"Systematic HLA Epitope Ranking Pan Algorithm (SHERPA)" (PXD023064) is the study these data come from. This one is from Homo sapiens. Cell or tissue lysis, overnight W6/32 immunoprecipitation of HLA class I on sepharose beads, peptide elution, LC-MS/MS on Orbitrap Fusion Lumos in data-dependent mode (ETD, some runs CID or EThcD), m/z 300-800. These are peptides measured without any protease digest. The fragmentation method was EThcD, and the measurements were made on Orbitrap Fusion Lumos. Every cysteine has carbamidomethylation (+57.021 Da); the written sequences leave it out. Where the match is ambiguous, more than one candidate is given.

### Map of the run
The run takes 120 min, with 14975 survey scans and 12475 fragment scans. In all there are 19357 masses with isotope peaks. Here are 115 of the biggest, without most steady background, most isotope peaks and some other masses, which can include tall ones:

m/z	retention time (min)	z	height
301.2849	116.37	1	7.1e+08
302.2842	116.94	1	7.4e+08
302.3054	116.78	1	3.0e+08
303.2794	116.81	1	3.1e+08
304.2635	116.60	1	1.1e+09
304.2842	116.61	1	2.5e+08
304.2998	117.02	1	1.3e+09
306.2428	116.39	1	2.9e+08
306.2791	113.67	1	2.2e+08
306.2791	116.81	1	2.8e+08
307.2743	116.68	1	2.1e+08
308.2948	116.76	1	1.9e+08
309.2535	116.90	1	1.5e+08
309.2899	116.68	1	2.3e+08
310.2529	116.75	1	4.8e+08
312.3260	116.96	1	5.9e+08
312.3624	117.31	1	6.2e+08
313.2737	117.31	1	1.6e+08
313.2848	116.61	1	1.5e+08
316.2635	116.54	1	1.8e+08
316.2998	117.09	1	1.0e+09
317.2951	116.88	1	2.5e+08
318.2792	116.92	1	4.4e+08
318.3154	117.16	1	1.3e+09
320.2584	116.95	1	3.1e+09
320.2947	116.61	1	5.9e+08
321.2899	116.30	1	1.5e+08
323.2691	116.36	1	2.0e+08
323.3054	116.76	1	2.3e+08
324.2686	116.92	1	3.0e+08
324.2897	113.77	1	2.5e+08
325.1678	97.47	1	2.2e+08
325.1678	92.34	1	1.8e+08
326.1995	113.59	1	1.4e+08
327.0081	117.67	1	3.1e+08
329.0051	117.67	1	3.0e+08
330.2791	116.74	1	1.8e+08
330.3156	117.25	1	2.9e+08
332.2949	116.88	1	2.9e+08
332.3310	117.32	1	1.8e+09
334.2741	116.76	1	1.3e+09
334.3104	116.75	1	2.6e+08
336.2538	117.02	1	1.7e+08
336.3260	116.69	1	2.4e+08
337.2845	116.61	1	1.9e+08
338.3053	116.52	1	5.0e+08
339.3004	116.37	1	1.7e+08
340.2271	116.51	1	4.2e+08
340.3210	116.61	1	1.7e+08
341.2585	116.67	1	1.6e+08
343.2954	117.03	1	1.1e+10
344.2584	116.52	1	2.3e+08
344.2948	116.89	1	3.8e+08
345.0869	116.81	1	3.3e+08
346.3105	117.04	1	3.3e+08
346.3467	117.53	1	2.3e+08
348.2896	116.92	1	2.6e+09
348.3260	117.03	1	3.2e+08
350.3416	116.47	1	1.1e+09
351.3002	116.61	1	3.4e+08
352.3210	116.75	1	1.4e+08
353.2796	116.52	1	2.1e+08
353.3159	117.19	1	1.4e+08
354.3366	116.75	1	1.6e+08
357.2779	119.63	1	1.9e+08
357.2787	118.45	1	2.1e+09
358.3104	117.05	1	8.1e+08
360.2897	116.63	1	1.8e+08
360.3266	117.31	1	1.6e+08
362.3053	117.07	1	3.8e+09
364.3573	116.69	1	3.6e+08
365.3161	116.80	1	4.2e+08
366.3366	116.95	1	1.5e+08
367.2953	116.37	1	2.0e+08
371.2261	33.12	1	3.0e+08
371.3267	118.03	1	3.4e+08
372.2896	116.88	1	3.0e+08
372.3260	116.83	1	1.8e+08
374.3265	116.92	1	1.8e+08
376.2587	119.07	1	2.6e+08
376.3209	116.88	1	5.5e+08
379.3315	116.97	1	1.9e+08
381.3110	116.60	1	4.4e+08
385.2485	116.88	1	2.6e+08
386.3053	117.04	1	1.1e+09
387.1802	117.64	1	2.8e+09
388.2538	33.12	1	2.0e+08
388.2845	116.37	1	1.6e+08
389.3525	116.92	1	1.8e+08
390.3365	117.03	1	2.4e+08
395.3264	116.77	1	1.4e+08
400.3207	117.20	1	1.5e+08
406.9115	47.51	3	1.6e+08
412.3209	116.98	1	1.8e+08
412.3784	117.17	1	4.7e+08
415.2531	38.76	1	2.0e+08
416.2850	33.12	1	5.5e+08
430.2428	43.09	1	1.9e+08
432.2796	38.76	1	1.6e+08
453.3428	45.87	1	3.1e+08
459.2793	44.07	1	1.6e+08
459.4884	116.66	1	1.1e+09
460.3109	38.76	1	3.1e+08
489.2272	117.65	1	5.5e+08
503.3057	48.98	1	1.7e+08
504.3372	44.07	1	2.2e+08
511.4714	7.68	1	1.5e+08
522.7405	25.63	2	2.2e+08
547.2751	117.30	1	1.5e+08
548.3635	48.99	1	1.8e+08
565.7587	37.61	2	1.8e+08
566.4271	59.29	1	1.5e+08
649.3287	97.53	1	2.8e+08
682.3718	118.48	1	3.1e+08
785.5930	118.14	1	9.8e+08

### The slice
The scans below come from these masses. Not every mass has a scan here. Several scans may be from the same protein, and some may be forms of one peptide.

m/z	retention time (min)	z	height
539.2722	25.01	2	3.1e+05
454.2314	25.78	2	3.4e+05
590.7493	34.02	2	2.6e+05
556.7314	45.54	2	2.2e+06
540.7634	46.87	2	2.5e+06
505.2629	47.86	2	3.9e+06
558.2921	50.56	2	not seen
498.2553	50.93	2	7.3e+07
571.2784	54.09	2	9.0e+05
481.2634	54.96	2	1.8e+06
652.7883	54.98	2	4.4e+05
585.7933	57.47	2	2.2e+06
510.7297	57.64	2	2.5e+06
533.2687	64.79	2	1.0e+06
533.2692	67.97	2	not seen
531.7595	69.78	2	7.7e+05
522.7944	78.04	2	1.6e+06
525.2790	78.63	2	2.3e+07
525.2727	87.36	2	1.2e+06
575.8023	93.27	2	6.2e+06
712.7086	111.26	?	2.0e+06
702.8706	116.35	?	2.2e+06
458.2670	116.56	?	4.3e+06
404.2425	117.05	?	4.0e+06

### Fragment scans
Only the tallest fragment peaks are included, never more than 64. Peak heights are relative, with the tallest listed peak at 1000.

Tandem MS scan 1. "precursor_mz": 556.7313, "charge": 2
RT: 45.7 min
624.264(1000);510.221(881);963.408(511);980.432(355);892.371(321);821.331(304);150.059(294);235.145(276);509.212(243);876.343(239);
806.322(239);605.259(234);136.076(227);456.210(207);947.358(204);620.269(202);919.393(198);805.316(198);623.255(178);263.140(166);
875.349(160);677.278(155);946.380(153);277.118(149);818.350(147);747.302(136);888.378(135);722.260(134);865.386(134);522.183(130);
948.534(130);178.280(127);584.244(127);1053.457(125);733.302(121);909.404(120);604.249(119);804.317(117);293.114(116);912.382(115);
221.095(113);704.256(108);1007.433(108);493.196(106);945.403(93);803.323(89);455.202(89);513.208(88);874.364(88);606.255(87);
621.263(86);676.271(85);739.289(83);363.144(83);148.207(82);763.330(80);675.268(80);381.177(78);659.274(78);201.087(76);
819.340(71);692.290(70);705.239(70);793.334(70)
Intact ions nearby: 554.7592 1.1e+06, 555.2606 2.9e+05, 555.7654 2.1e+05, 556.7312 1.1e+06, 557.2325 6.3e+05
Peak labels:
y1 150.059
y2 221.095
y6 620.269
y8 912.382
z6 604.249
z7 733.302
b2 201.087
b4 493.196
b6 722.260
b7 821.331
b8 892.371
b9 963.408
c3 381.177
c4 510.221
c5 624.264
c6 739.289
c8 909.404
c9 980.432
z6+H 605.259
b6-H2O 704.256
b6-NH3 705.239
b7-H2O 803.323
b7-NH3 804.317
b8-H2O 874.364
b8-NH3 875.349
b9-H2O 945.403
b9-NH3 946.380
c4-H 509.212
c5-H 623.255
a7 793.334
internal YE 293.114
internal YEND 522.183
Y immonium 136.076
Candidate sequences:
- EAYENDVAAM | very strong

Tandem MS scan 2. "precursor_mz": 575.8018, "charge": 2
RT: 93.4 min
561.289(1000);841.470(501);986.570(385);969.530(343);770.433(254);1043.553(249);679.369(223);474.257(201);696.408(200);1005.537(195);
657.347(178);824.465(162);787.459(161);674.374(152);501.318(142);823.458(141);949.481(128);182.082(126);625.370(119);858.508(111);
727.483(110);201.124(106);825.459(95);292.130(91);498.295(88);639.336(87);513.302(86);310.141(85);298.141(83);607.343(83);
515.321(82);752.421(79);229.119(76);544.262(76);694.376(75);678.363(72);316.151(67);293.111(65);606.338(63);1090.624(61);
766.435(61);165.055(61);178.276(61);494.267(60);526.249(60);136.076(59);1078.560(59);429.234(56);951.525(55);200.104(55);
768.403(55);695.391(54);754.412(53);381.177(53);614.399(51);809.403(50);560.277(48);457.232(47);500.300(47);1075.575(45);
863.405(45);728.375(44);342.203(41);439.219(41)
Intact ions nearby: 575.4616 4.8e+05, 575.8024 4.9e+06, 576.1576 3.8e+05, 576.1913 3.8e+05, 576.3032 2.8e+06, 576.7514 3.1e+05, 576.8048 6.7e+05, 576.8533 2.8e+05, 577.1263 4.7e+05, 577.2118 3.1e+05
Peak labels:
y1 182.082
y2 310.141
y3 381.177
y4 494.267
y5 607.343
y6 694.376
y7 809.403
z6 678.363
z9 1005.537
b2 229.119
b3 342.203
b4 457.232
b5 544.262
b6 657.347
b7 770.433
b8 841.470
b9 969.530
c4 474.257
c5 561.289
c6 674.374
c7 787.459
y2-H2O 292.130
y2-NH3 293.111
z6+H 679.369
b4-H2O 439.219
b5-H2O 526.249
b6-H2O 639.336
b7-H2O 752.421
b8-H2O 823.458
b9-H2O 951.525
a2 201.124
a4 429.234
internal AQ 200.104
internal LDS-H2O 298.141
internal LDS 316.151
Y immonium 136.076
Candidate sequences:
- EVLDSLLAQY | very strong

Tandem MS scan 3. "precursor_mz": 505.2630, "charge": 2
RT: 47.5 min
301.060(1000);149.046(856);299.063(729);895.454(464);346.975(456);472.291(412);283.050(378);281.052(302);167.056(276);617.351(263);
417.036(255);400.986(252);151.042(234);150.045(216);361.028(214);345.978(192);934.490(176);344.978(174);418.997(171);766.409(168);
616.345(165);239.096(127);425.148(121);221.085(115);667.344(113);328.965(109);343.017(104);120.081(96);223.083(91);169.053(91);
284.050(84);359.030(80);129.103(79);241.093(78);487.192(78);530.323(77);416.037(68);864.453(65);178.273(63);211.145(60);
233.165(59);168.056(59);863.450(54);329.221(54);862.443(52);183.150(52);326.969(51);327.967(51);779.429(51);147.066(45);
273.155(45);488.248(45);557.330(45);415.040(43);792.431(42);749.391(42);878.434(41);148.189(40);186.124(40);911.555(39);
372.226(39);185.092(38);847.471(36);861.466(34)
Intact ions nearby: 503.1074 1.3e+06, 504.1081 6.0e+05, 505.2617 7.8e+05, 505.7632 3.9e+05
Peak labels:
y7 779.429
z4 472.291
z6 616.345
z8 864.453
b7 749.391
b8 878.434
c6 667.344
c7 766.409
c8 895.454
y8-NH3 863.450
z5+H 530.323
z6+H 617.351
F immonium 120.081
Candidate sequences:
- ETFSGKVEL | very strong

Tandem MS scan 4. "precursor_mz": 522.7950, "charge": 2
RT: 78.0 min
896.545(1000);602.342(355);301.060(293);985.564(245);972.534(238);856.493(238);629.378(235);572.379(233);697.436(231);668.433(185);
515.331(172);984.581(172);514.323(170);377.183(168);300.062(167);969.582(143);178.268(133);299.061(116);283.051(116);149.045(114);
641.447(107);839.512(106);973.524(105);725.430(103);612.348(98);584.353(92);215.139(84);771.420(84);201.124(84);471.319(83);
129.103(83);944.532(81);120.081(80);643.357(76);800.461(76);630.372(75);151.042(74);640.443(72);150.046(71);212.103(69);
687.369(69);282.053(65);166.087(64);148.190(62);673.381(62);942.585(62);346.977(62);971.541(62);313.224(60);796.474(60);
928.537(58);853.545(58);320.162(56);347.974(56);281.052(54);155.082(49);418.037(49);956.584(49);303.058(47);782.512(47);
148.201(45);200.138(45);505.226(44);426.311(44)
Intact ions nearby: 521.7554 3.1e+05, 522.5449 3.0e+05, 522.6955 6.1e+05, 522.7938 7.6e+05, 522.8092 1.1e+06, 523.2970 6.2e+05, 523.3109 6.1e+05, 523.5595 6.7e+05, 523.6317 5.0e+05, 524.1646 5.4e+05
Peak labels:
y1 166.087
y3 320.162
z6 687.369
z7 800.461
b5 612.348
b6 725.430
c4 515.331
c5 629.378
c7 839.512
c8 896.545
c4-H 514.323
a2 201.124
a5 584.353
a6 697.436
F immonium 120.081
Candidate sequences:
- DIIRNIPGF | very strong

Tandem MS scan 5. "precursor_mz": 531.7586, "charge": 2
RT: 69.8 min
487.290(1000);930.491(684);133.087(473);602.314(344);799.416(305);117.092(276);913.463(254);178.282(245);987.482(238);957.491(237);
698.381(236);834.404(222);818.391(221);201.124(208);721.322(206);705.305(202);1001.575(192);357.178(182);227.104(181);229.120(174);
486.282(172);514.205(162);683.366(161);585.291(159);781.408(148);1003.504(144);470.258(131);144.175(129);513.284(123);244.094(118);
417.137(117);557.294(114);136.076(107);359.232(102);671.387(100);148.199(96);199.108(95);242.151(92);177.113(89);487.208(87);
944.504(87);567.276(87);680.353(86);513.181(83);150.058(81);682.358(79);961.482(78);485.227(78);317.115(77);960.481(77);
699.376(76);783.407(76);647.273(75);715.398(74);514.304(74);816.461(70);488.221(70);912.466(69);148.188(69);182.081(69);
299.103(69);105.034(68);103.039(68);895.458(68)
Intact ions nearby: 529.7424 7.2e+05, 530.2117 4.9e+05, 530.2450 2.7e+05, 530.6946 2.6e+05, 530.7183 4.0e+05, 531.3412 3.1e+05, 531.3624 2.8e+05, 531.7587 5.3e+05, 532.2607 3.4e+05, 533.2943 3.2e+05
Peak labels:
y1 150.058
y6 721.322
y7 834.404
z6 705.305
z7 818.391
b2 229.120
b4 470.258
b5 585.291
b6 698.381
b7 799.416
b8 913.463
c3 359.232
c4 487.290
c5 602.314
c6 715.398
c7 816.461
c8 930.491
b5-H2O 567.276
b6-H2O 680.353
b7-H2O 781.408
b8-H2O 895.458
c4-H 486.282
a2 201.124
a5 557.294
internal IQ 242.151
internal QD 244.094
internal IQD 357.178
Candidate sequences:
- EVIQDLTNM | very strong

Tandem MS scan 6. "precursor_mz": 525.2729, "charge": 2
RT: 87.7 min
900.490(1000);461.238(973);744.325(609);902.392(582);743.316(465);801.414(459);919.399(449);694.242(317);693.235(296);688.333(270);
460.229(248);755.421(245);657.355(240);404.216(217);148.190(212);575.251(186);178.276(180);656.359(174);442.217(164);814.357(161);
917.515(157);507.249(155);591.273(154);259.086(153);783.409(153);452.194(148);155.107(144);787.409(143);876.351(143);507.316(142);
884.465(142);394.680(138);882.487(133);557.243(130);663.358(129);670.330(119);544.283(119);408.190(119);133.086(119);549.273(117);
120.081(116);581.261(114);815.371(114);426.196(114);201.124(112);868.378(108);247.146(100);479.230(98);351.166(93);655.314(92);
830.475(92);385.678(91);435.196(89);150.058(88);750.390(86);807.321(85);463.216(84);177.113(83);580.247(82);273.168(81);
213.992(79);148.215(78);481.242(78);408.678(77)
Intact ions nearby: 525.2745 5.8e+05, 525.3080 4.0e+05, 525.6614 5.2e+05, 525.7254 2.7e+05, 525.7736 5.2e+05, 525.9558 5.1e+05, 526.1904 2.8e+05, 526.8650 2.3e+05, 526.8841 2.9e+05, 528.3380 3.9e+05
Peak labels:
y1 150.058
y6 663.358
y7 750.390
b6 575.251
b7 688.333
b8 801.414
b9 900.490
c4 404.216
c5 461.238
c9 917.515
b5-H2O 426.196
b6-H2O 557.243
b7-H2O 670.330
b8-H2O 783.409
b9-H2O 882.487
c5-H 460.229
c6-H 591.273
a2 201.124
Candidate sequences:
- EVASGMILVM | very strong

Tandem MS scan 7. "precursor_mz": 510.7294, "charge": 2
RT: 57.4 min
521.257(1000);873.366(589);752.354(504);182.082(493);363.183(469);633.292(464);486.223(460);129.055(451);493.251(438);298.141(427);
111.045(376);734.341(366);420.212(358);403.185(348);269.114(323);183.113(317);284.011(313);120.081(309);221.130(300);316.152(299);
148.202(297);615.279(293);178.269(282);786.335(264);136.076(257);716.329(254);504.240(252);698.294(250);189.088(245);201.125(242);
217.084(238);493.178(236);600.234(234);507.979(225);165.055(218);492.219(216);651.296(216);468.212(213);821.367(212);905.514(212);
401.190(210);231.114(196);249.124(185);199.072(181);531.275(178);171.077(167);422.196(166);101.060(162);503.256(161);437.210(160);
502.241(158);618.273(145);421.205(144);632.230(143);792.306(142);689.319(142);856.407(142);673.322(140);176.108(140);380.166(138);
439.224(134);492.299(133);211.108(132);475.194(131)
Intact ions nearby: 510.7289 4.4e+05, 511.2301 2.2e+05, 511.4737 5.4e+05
Peak labels:
y1 182.082
y2 269.114
y5 618.273
b2 217.084
b3 316.152
b4 403.185
b5 504.240
b6 651.296
b7 752.354
c4 420.212
c5 521.257
c8 856.407
b2-H2O 199.072
b3-H2O 298.141
b5-H2O 486.223
b6-H2O 633.292
b7-H2O 734.341
b8-H2O 821.367
a2 189.088
internal TV-H2O 183.113
internal TV 201.125
internal TF-CO 221.130
internal TF-H2O 231.114
internal TF 249.124
F immonium 120.081
Y immonium 136.076
Candidate sequences:
- DTVSTFTSY | very strong

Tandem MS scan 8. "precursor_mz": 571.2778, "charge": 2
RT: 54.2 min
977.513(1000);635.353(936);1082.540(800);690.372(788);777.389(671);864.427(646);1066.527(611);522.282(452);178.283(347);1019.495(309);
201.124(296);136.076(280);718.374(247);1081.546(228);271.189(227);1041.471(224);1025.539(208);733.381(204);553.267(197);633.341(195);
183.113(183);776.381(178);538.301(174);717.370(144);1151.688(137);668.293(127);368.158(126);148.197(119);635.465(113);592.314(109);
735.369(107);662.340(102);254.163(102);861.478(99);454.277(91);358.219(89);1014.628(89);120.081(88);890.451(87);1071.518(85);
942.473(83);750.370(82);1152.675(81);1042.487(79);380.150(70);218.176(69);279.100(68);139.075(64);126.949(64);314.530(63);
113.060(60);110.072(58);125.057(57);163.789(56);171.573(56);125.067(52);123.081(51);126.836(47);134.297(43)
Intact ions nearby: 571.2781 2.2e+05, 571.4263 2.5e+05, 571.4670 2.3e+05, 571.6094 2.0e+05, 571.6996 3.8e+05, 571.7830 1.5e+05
Peak labels:
y4 538.301
y5 635.353
z4 522.282
c6 777.389
c7 864.427
c8 977.513
z6+H 735.369
b8-H2O 942.473
c6-H 776.381
a2 201.124
internal PRSL 454.277
Y immonium 136.076
Candidate sequences:
- EVYDPRSLY | very strong

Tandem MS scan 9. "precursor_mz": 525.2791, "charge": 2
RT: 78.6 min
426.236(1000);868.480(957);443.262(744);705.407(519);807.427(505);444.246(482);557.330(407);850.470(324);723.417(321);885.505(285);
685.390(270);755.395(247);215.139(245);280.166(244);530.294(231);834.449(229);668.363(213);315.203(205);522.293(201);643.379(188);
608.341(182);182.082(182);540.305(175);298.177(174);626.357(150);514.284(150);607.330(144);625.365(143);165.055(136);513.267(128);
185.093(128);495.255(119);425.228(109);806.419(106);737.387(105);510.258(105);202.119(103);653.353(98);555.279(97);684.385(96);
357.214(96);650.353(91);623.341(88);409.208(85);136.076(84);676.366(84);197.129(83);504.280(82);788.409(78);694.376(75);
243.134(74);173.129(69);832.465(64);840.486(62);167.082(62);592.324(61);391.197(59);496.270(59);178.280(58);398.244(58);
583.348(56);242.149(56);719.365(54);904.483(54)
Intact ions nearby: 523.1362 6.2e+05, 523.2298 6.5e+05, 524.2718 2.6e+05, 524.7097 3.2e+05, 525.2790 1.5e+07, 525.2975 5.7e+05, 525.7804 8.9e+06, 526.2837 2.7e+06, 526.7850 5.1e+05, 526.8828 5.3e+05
Peak labels:
y1 182.082
y4 510.258
y5 623.341
y7 807.427
b2 243.134
b5 540.305
b6 668.363
b7 755.395
b8 868.480
c3 357.214
c4 444.246
c5 557.330
c6 685.390
c8 885.505
b4-H2O 409.208
b5-H2O 522.293
b6-H2O 650.353
b7-H2O 737.387
b8-H2O 850.470
c6-H 684.385
a2 215.139
a8 840.486
internal PS-H2O 167.082
internal PS 185.093
internal LQ 242.149
internal IPS-H2O 280.166
internal IPS 298.177
internal PSLQ 426.236
internal PSLQS 513.267
internal PSLQSI 626.357
Y immonium 136.076
Candidate sequences:
- EIPSLQSIY | very strong

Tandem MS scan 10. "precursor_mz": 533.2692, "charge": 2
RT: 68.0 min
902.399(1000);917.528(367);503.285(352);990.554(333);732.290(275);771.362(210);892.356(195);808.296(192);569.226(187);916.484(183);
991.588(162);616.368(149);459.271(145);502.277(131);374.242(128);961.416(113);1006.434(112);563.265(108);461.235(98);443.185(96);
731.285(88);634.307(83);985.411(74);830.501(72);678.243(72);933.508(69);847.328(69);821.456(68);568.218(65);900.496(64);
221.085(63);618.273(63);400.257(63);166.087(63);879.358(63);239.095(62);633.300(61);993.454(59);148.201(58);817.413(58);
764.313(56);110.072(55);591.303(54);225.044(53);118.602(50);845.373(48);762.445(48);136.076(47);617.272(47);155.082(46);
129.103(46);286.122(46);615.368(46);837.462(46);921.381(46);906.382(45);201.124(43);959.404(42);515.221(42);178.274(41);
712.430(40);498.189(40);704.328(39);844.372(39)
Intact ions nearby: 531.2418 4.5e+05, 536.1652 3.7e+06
Against scan 6, the neutral mass is about 15.99 Da heavier. Shared peaks include that scan's c5. Shifted by that mass: scan 6's b7 to 704.328, b8 to 817.413, b9 to 916.484, c9 to 933.508.
Peak labels:
b7 704.328
b8 817.413
b9 916.484
c5 461.235
c9 933.508
a2 201.124
Candidate sequences:
- EVASGM(+15.99)ILVM | strong

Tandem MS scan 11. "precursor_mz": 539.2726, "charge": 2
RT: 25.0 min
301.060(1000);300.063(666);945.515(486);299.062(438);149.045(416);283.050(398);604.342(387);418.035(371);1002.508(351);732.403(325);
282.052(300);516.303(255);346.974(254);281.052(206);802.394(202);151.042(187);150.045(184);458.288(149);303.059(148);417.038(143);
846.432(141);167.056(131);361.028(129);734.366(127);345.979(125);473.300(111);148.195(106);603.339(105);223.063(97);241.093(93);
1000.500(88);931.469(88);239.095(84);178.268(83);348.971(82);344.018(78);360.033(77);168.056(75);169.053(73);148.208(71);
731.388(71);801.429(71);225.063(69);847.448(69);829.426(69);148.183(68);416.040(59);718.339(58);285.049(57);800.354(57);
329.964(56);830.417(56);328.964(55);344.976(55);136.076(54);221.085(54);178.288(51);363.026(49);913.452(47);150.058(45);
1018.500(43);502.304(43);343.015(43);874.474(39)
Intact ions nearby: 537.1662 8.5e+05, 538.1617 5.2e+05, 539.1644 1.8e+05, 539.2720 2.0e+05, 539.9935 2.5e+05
Peak labels:
y1 150.058
y6 734.366
y7 847.448
z6 718.339
b7 829.426
c5 604.342
c6 732.403
c7 846.432
c8 945.515
y7-NH3 830.417
y8-NH3 931.469
c4-H 516.303
c5-H 603.339
a7 801.429
Candidate sequences:
- ETIRSQNVM | very strong

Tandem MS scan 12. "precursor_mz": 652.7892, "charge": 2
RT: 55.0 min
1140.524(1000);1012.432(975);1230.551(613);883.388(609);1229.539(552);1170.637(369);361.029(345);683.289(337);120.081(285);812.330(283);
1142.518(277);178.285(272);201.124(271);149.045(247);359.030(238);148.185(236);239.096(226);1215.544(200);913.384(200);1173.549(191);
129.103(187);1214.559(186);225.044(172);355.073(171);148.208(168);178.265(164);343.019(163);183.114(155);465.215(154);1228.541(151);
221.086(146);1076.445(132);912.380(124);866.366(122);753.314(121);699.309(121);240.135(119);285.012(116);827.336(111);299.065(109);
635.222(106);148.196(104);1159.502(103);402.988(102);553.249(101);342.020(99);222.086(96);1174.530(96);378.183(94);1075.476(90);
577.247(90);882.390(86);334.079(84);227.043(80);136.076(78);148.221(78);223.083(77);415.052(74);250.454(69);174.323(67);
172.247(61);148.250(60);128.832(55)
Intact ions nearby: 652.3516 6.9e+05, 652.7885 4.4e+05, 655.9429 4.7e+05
Peak labels:
y5 699.309
y8 1076.445
z5 683.289
z6 812.330
z7 913.384
z9 1159.502
b7 866.366
c7 883.388
c8 1012.432
c9 1140.524
y7-NH3 912.380
b9-H2O²⁺ 553.249
a2 201.124
F immonium 120.081
Y immonium 136.076
Candidate sequences:
- EVFTEMEEKY | very strong

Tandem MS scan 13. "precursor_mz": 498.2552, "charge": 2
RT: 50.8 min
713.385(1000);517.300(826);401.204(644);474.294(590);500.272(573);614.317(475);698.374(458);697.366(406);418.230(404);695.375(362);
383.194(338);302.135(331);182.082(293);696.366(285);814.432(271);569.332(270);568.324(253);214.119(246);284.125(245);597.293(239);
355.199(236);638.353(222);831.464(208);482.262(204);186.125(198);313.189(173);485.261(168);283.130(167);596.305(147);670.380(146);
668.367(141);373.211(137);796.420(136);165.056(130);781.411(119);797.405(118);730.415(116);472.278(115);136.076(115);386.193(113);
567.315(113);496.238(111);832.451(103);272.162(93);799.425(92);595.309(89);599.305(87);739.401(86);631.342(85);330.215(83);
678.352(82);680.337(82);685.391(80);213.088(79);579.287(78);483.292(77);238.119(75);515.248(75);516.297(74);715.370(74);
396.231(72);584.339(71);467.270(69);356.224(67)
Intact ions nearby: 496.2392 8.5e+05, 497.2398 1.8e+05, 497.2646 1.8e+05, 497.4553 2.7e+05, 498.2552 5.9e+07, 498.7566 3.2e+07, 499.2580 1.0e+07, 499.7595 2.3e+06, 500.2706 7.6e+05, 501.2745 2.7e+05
Peak labels:
y1 182.082
y2 283.130
y4 496.238
y5 595.309
z5 579.287
b3 302.135
b4 401.204
b5 500.272
b6 614.317
b7 713.385
b8 814.432
c4 418.230
c5 517.300
c6 631.342
c7 730.415
c8 831.464
b2-H2O 213.088
b3-H2O 284.125
b4-H2O 383.194
b5-H2O 482.262
b6-H2O 596.305
b6-NH3 597.293
b7-H2O 695.375
b7-NH3 696.366
b8-H2O 796.420
b8-NH3 797.405
a4 373.211
a5 472.278
a7 685.391
internal VN-CO 186.125
internal VN 214.119
internal TAV 272.162
internal VVN 313.189
Y immonium 136.076
Candidate sequences:
- ETAVVNVTY | very strong

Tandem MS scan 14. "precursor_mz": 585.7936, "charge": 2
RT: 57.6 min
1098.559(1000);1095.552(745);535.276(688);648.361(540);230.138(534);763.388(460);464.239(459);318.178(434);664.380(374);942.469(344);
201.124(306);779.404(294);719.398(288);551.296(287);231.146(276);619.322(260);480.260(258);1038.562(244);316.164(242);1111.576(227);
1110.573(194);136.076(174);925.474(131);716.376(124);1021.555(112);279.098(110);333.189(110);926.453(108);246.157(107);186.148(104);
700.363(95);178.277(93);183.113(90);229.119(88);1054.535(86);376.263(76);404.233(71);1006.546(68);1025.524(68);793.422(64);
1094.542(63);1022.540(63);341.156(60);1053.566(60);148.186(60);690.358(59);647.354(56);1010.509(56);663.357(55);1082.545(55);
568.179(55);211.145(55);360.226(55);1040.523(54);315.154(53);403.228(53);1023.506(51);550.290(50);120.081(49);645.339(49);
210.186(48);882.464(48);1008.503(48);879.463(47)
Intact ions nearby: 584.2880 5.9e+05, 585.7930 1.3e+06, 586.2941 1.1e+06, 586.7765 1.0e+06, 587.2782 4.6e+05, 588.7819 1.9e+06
Peak labels:
y2 246.157
y3 333.189
y4 480.260
y5 551.296
y6 664.380
y7 779.404
y8 942.469
z2 230.138
z4 464.239
z5 535.276
z6 648.361
z7 763.388
z8 926.453
z9 1025.524
b2 229.119
c9 1098.559
y3-NH3 316.164
y6-NH3 647.354
z2+H 231.146
z3+H 318.178
a2 201.124
internal YD 279.098
F immonium 120.081
Y immonium 136.076
Candidate sequences:
- EVYDIAFSRA | very strong

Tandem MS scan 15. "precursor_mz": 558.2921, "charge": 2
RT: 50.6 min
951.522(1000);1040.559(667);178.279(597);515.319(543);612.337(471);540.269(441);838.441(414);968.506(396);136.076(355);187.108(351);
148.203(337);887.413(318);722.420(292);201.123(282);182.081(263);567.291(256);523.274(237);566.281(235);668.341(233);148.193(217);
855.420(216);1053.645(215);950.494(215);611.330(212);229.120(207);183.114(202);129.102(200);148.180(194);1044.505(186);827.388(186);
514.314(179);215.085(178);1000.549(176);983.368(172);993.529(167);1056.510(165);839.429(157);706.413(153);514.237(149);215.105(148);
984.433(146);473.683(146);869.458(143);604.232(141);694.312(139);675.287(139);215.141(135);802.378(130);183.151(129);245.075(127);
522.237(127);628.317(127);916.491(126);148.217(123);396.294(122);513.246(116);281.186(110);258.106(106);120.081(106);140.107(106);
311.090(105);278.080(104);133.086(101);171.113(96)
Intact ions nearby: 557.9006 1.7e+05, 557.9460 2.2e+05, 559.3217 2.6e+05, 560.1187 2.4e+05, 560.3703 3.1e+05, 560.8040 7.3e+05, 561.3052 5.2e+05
Peak labels:
y1 182.081
y6 722.420
z6 706.413
z7 869.458
c4 567.291
c5 668.341
c7 838.441
c8 951.522
y8-H2O 968.506
b8-H2O 916.491
c4-H 566.281
Y immonium 136.076
Candidate sequences:
- ETYRTIGLY | moderate

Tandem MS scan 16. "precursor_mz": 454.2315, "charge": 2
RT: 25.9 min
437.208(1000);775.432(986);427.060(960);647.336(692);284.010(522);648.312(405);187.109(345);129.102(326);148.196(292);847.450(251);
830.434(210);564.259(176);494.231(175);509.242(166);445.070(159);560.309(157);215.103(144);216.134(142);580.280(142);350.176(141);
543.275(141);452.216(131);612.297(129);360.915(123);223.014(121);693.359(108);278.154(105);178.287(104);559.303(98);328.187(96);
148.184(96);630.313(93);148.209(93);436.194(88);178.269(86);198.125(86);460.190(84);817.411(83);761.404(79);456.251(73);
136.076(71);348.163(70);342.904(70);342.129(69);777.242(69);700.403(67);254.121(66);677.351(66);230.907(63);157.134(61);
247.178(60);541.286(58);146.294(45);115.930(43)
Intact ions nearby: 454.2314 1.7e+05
Peak labels:
y2 278.154
y4 452.216
y5 509.242
y6 580.280
y7 693.359
z4 436.194
z6 564.259
z7 677.351
b2 215.103
b3 328.187
b5 456.251
b6 543.275
b7 630.313
c6 560.309
c7 647.336
c8 775.432
y3-NH3 348.163
z3+H 350.176
z4+H 437.208
z5+H 494.231
b7-H2O 612.297
a2 187.109
Candidate sequences:
- DVIAGSSKM | very strong

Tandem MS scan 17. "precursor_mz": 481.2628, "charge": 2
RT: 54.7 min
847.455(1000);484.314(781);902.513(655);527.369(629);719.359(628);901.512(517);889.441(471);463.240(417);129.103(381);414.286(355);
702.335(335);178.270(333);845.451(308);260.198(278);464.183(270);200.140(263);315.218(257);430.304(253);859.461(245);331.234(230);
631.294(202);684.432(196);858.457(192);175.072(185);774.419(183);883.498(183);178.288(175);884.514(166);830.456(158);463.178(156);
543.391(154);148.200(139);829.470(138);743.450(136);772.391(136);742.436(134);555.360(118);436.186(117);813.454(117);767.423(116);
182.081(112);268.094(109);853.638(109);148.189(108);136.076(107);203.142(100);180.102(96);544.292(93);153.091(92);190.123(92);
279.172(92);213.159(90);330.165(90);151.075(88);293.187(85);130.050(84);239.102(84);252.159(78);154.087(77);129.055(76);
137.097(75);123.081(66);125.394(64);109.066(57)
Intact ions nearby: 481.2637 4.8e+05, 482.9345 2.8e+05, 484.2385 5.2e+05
Peak labels:
y2 260.198
y3 331.234
y4 430.304
y5 543.391
z3 315.218
z4 414.286
z5 527.369
z7 743.450
b6 631.294
b7 702.335
c7 719.359
c8 847.455
y7-NH3 742.436
y8-NH3 829.470
a2 175.072
internal TDL 330.165
Candidate sequences:
- DSTDLVAKL | very strong

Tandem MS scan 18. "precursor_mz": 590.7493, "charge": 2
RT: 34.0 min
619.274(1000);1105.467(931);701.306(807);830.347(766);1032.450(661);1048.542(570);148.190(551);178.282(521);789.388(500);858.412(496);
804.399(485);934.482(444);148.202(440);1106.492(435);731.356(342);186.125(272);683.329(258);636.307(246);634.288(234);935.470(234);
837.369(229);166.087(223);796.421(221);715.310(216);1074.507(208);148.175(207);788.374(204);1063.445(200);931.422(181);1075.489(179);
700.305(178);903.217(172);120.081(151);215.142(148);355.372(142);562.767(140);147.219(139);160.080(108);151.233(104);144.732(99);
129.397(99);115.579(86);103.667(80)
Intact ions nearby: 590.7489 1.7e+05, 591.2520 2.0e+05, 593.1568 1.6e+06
Peak labels:
y1 166.087
y5 634.288
y7 804.399
z6 731.356
z7 788.374
c6 701.306
c7 830.347
c9 1032.450
z5+H 619.274
z7+H 789.388
c6-H 700.305
F immonium 120.081
Candidate sequences:
- ESCGIHETTF | very strong

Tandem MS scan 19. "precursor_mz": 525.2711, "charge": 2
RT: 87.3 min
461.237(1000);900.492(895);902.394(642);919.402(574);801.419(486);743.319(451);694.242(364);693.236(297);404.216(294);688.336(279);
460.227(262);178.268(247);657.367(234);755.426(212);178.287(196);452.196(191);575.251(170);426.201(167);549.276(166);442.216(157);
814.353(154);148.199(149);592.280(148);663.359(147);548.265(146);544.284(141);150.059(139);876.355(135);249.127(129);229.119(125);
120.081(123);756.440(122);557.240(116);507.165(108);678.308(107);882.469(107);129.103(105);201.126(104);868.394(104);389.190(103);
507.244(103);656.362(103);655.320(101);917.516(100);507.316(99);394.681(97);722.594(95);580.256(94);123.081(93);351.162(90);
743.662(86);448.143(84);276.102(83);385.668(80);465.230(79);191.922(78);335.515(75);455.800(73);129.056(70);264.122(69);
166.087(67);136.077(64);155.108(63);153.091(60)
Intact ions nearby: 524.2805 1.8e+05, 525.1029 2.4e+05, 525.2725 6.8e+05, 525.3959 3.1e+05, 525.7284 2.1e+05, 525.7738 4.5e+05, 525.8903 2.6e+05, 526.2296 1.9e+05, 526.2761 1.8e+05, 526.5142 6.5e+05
Same precursor as scan 6 and at about the same time. Shared peaks include scan 6's b7, b8, b9, c4, c5, c9, y1 and y6.
Peak labels:
y1 150.059
y2 249.127
y6 663.359
b2 229.119
b6 575.251
b7 688.336
b8 801.419
b9 900.492
c4 404.216
c5 461.237
c6 592.280
c9 917.516
b5-H2O 426.201
b6-H2O 557.240
c5-H 460.227
a2 201.126
internal SGM 276.102
Candidate sequences:
- EVASGMILVM | very strong

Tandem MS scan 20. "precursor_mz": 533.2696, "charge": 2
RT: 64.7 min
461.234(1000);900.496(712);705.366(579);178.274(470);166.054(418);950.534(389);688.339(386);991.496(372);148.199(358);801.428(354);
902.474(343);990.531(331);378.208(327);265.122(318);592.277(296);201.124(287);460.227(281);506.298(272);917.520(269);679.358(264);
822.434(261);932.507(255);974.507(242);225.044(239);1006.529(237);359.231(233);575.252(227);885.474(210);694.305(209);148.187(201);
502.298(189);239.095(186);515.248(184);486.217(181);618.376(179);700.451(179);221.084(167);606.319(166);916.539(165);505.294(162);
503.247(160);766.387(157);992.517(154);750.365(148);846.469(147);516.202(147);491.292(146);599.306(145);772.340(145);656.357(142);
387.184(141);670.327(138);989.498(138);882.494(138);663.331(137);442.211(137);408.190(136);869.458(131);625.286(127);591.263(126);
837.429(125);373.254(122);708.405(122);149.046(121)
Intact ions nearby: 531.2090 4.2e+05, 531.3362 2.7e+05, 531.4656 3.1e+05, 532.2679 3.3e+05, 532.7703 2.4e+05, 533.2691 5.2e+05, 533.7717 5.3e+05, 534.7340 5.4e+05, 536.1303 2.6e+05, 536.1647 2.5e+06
Relative to scan 6, this peptide measures about 15.99 Da heavier. Recurring here: that scan's b6, b7, b8, b9, c5 and c9. Moved by the same mass: scan 6's y1 to 166.054, y6 to 679.358, y7 to 766.387.
Peak labels:
y1 166.054
y2 265.122
y3 378.208
y4 491.292
y6 679.358
y7 766.387
y8 837.429
z5 606.319
z6 663.331
z7 750.365
b4 387.184
b6 575.252
b7 688.339
b8 801.428
b9 900.496
c5 461.234
c6 592.277
c7 705.366
c9 917.520
b7-H2O 670.327
c5-H 460.227
a2 201.124
Candidate sequences:
- EVASGMILVM(+15.99) | very strong

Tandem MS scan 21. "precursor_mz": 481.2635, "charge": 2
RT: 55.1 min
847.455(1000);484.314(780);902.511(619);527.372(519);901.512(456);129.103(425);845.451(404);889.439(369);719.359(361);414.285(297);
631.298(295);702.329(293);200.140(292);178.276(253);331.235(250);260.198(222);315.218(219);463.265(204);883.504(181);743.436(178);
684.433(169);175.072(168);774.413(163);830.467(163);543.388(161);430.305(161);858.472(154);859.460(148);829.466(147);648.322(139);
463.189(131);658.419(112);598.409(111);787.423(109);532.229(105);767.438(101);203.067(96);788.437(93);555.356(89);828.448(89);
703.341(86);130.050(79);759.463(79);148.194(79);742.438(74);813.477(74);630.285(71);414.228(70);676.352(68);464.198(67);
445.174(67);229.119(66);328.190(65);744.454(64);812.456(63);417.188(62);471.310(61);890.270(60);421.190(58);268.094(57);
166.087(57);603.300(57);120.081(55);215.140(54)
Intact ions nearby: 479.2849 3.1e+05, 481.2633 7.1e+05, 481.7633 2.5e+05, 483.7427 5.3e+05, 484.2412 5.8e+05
Same precursor as scan 17 and at about the same time. The peaks in common include scan 17's y2, y3, y4, y5, z3, z4, z5 and z7.
Peak labels:
y2 260.198
y3 331.235
y4 430.305
y5 543.388
y6 658.419
y7 759.463
z3 315.218
z4 414.285
z5 527.372
z7 743.436
z8 830.467
b2 203.067
b5 532.229
b6 631.298
b7 702.329
c6 648.322
c7 719.359
c8 847.455
y7-NH3 742.438
y8-NH3 829.466
z7+H 744.454
a2 175.072
a6 603.300
internal AK 200.140
internal DL 229.119
internal DLV 328.190
Candidate sequences:
- DSTDLVAKL | very strong

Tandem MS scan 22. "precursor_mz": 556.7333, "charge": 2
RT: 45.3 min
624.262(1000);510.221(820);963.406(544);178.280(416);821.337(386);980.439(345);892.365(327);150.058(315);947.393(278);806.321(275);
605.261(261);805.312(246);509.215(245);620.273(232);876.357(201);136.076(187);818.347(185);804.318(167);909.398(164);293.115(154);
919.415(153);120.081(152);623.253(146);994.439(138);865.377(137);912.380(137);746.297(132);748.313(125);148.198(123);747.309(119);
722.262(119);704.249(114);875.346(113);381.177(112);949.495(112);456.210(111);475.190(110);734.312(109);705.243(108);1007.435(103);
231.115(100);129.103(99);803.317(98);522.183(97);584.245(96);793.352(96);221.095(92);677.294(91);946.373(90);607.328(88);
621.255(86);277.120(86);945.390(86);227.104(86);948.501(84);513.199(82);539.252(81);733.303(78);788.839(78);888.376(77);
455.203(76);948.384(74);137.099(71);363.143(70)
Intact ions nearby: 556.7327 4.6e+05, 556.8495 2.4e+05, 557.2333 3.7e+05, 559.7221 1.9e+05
The same precursor as scan 1 and at about the same time. The peaks in common include that scan's c5, c8, c9, y1, y2, y6, y8 and z7.
Peak labels:
y1 150.058
y2 221.095
y6 620.273
y8 912.380
z7 733.303
b6 722.262
b7 821.337
b8 892.365
b9 963.406
c3 381.177
c4 510.221
c5 624.262
c8 909.398
c9 980.439
z3+H 277.120
z6+H 605.261
b4-H2O 475.190
b6-H2O 704.249
b6-NH3 705.243
b7-H2O 803.317
b8-NH3 875.346
b9-H2O 945.390
b9-NH3 946.373
c4-H 509.215
c5-H 623.253
internal YE 293.115
internal YEND 522.183
Y immonium 136.076
Candidate sequences:
- EAYENDVAAM | very strong

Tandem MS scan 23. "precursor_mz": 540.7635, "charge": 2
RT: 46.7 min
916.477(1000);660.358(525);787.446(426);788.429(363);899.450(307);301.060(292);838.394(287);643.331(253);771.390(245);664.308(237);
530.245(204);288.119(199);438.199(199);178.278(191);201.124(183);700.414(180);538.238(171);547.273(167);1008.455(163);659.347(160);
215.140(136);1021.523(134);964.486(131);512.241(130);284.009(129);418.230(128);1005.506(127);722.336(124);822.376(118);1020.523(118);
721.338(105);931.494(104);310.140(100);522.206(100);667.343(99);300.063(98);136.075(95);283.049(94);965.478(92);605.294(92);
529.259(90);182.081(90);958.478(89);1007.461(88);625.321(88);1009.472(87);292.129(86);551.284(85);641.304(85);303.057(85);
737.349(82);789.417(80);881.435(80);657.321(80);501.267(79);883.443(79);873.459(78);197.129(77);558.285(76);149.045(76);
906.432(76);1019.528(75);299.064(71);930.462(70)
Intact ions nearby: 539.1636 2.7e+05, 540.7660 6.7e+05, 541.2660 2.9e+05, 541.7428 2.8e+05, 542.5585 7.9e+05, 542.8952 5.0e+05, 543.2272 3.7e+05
Peak labels:
y1 182.081
y2 310.140
y3 438.199
y4 551.284
y6 737.349
y7 838.394
z5 664.308
z7 822.376
b5 530.245
b6 643.331
b7 771.390
b8 899.450
c4 418.230
c5 547.273
c6 660.358
c8 916.477
y2-H2O 292.129
z6+H 722.336
b5-H2O 512.241
b6-H2O 625.321
b8-H2O 881.435
c6-H 659.347
a2 215.140
internal TGE 288.119
Y immonium 136.075
Candidate sequences:
- EITGEIQQY | very strong

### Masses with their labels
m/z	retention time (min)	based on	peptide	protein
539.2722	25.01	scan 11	ETIRSQNVM	TCP1
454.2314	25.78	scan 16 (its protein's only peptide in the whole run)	DVIAGSSKM	BRD4 (rests on one peptide)
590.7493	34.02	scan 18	ESCGIHETTF	ACTG1 (or a close relative)
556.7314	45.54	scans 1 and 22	EAYENDVAAM	IGF2BP1
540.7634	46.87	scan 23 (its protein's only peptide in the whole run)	EITGEIQQY	SOS1 (or a close relative) (rests on one peptide)
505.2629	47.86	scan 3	ETFSGKVEL	IGF2BP1
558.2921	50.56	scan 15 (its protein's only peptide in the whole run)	ETYRTIGLY (uncertain)	TM6SF1, if the peptide is right (rests on one peptide)
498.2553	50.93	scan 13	ETAVVNVTY	IGF2BP1 (or a close relative)
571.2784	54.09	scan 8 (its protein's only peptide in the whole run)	EVYDPRSLY	PSME3IP1 (rests on one peptide)
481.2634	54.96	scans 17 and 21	DSTDLVAKL	TCP1
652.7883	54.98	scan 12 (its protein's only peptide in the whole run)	EVFTEMEEKY	U2AF1 (rests on one peptide)
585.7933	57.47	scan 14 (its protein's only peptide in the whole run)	EVYDIAFSRA	DCAF7 (rests on one peptide)
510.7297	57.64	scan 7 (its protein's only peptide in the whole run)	DTVSTFTSY	PSMD6 (rests on one peptide)
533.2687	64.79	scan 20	EVASGMILVM(+15.99)	STT3A
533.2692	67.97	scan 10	EVASGM(+15.99)ILVM	STT3A
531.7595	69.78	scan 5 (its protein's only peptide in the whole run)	EVIQDLTNM	AGO4 (rests on one peptide)
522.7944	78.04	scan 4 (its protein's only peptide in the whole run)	DIIRNIPGF	TSPYL6 (rests on one peptide)
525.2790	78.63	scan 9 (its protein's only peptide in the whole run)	EIPSLQSIY	UBR4 (rests on one peptide)
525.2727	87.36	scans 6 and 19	EVASGMILVM	STT3A
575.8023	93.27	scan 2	EVLDSLLAQY	IGF2BP1
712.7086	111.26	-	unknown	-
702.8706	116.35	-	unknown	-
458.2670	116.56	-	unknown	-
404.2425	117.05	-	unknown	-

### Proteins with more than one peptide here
- Scans 1, 2, 3, 13 and 22: 4 peptides of Insulin-like growth factor 2 mRNA-binding protein 1 (IGF2BP1, Q9NZI8). These scans cover residues 55-63, 95-104, 118-126 and 349-358 of its 577 residues. 1 of the peptides could also come from a close relative.
- Scans 11, 17 and 21: 2 peptides of T-complex protein 1 subunit alpha (TCP1, P17987). These scans cover residues 15-23 and 459-467 of its 556 residues.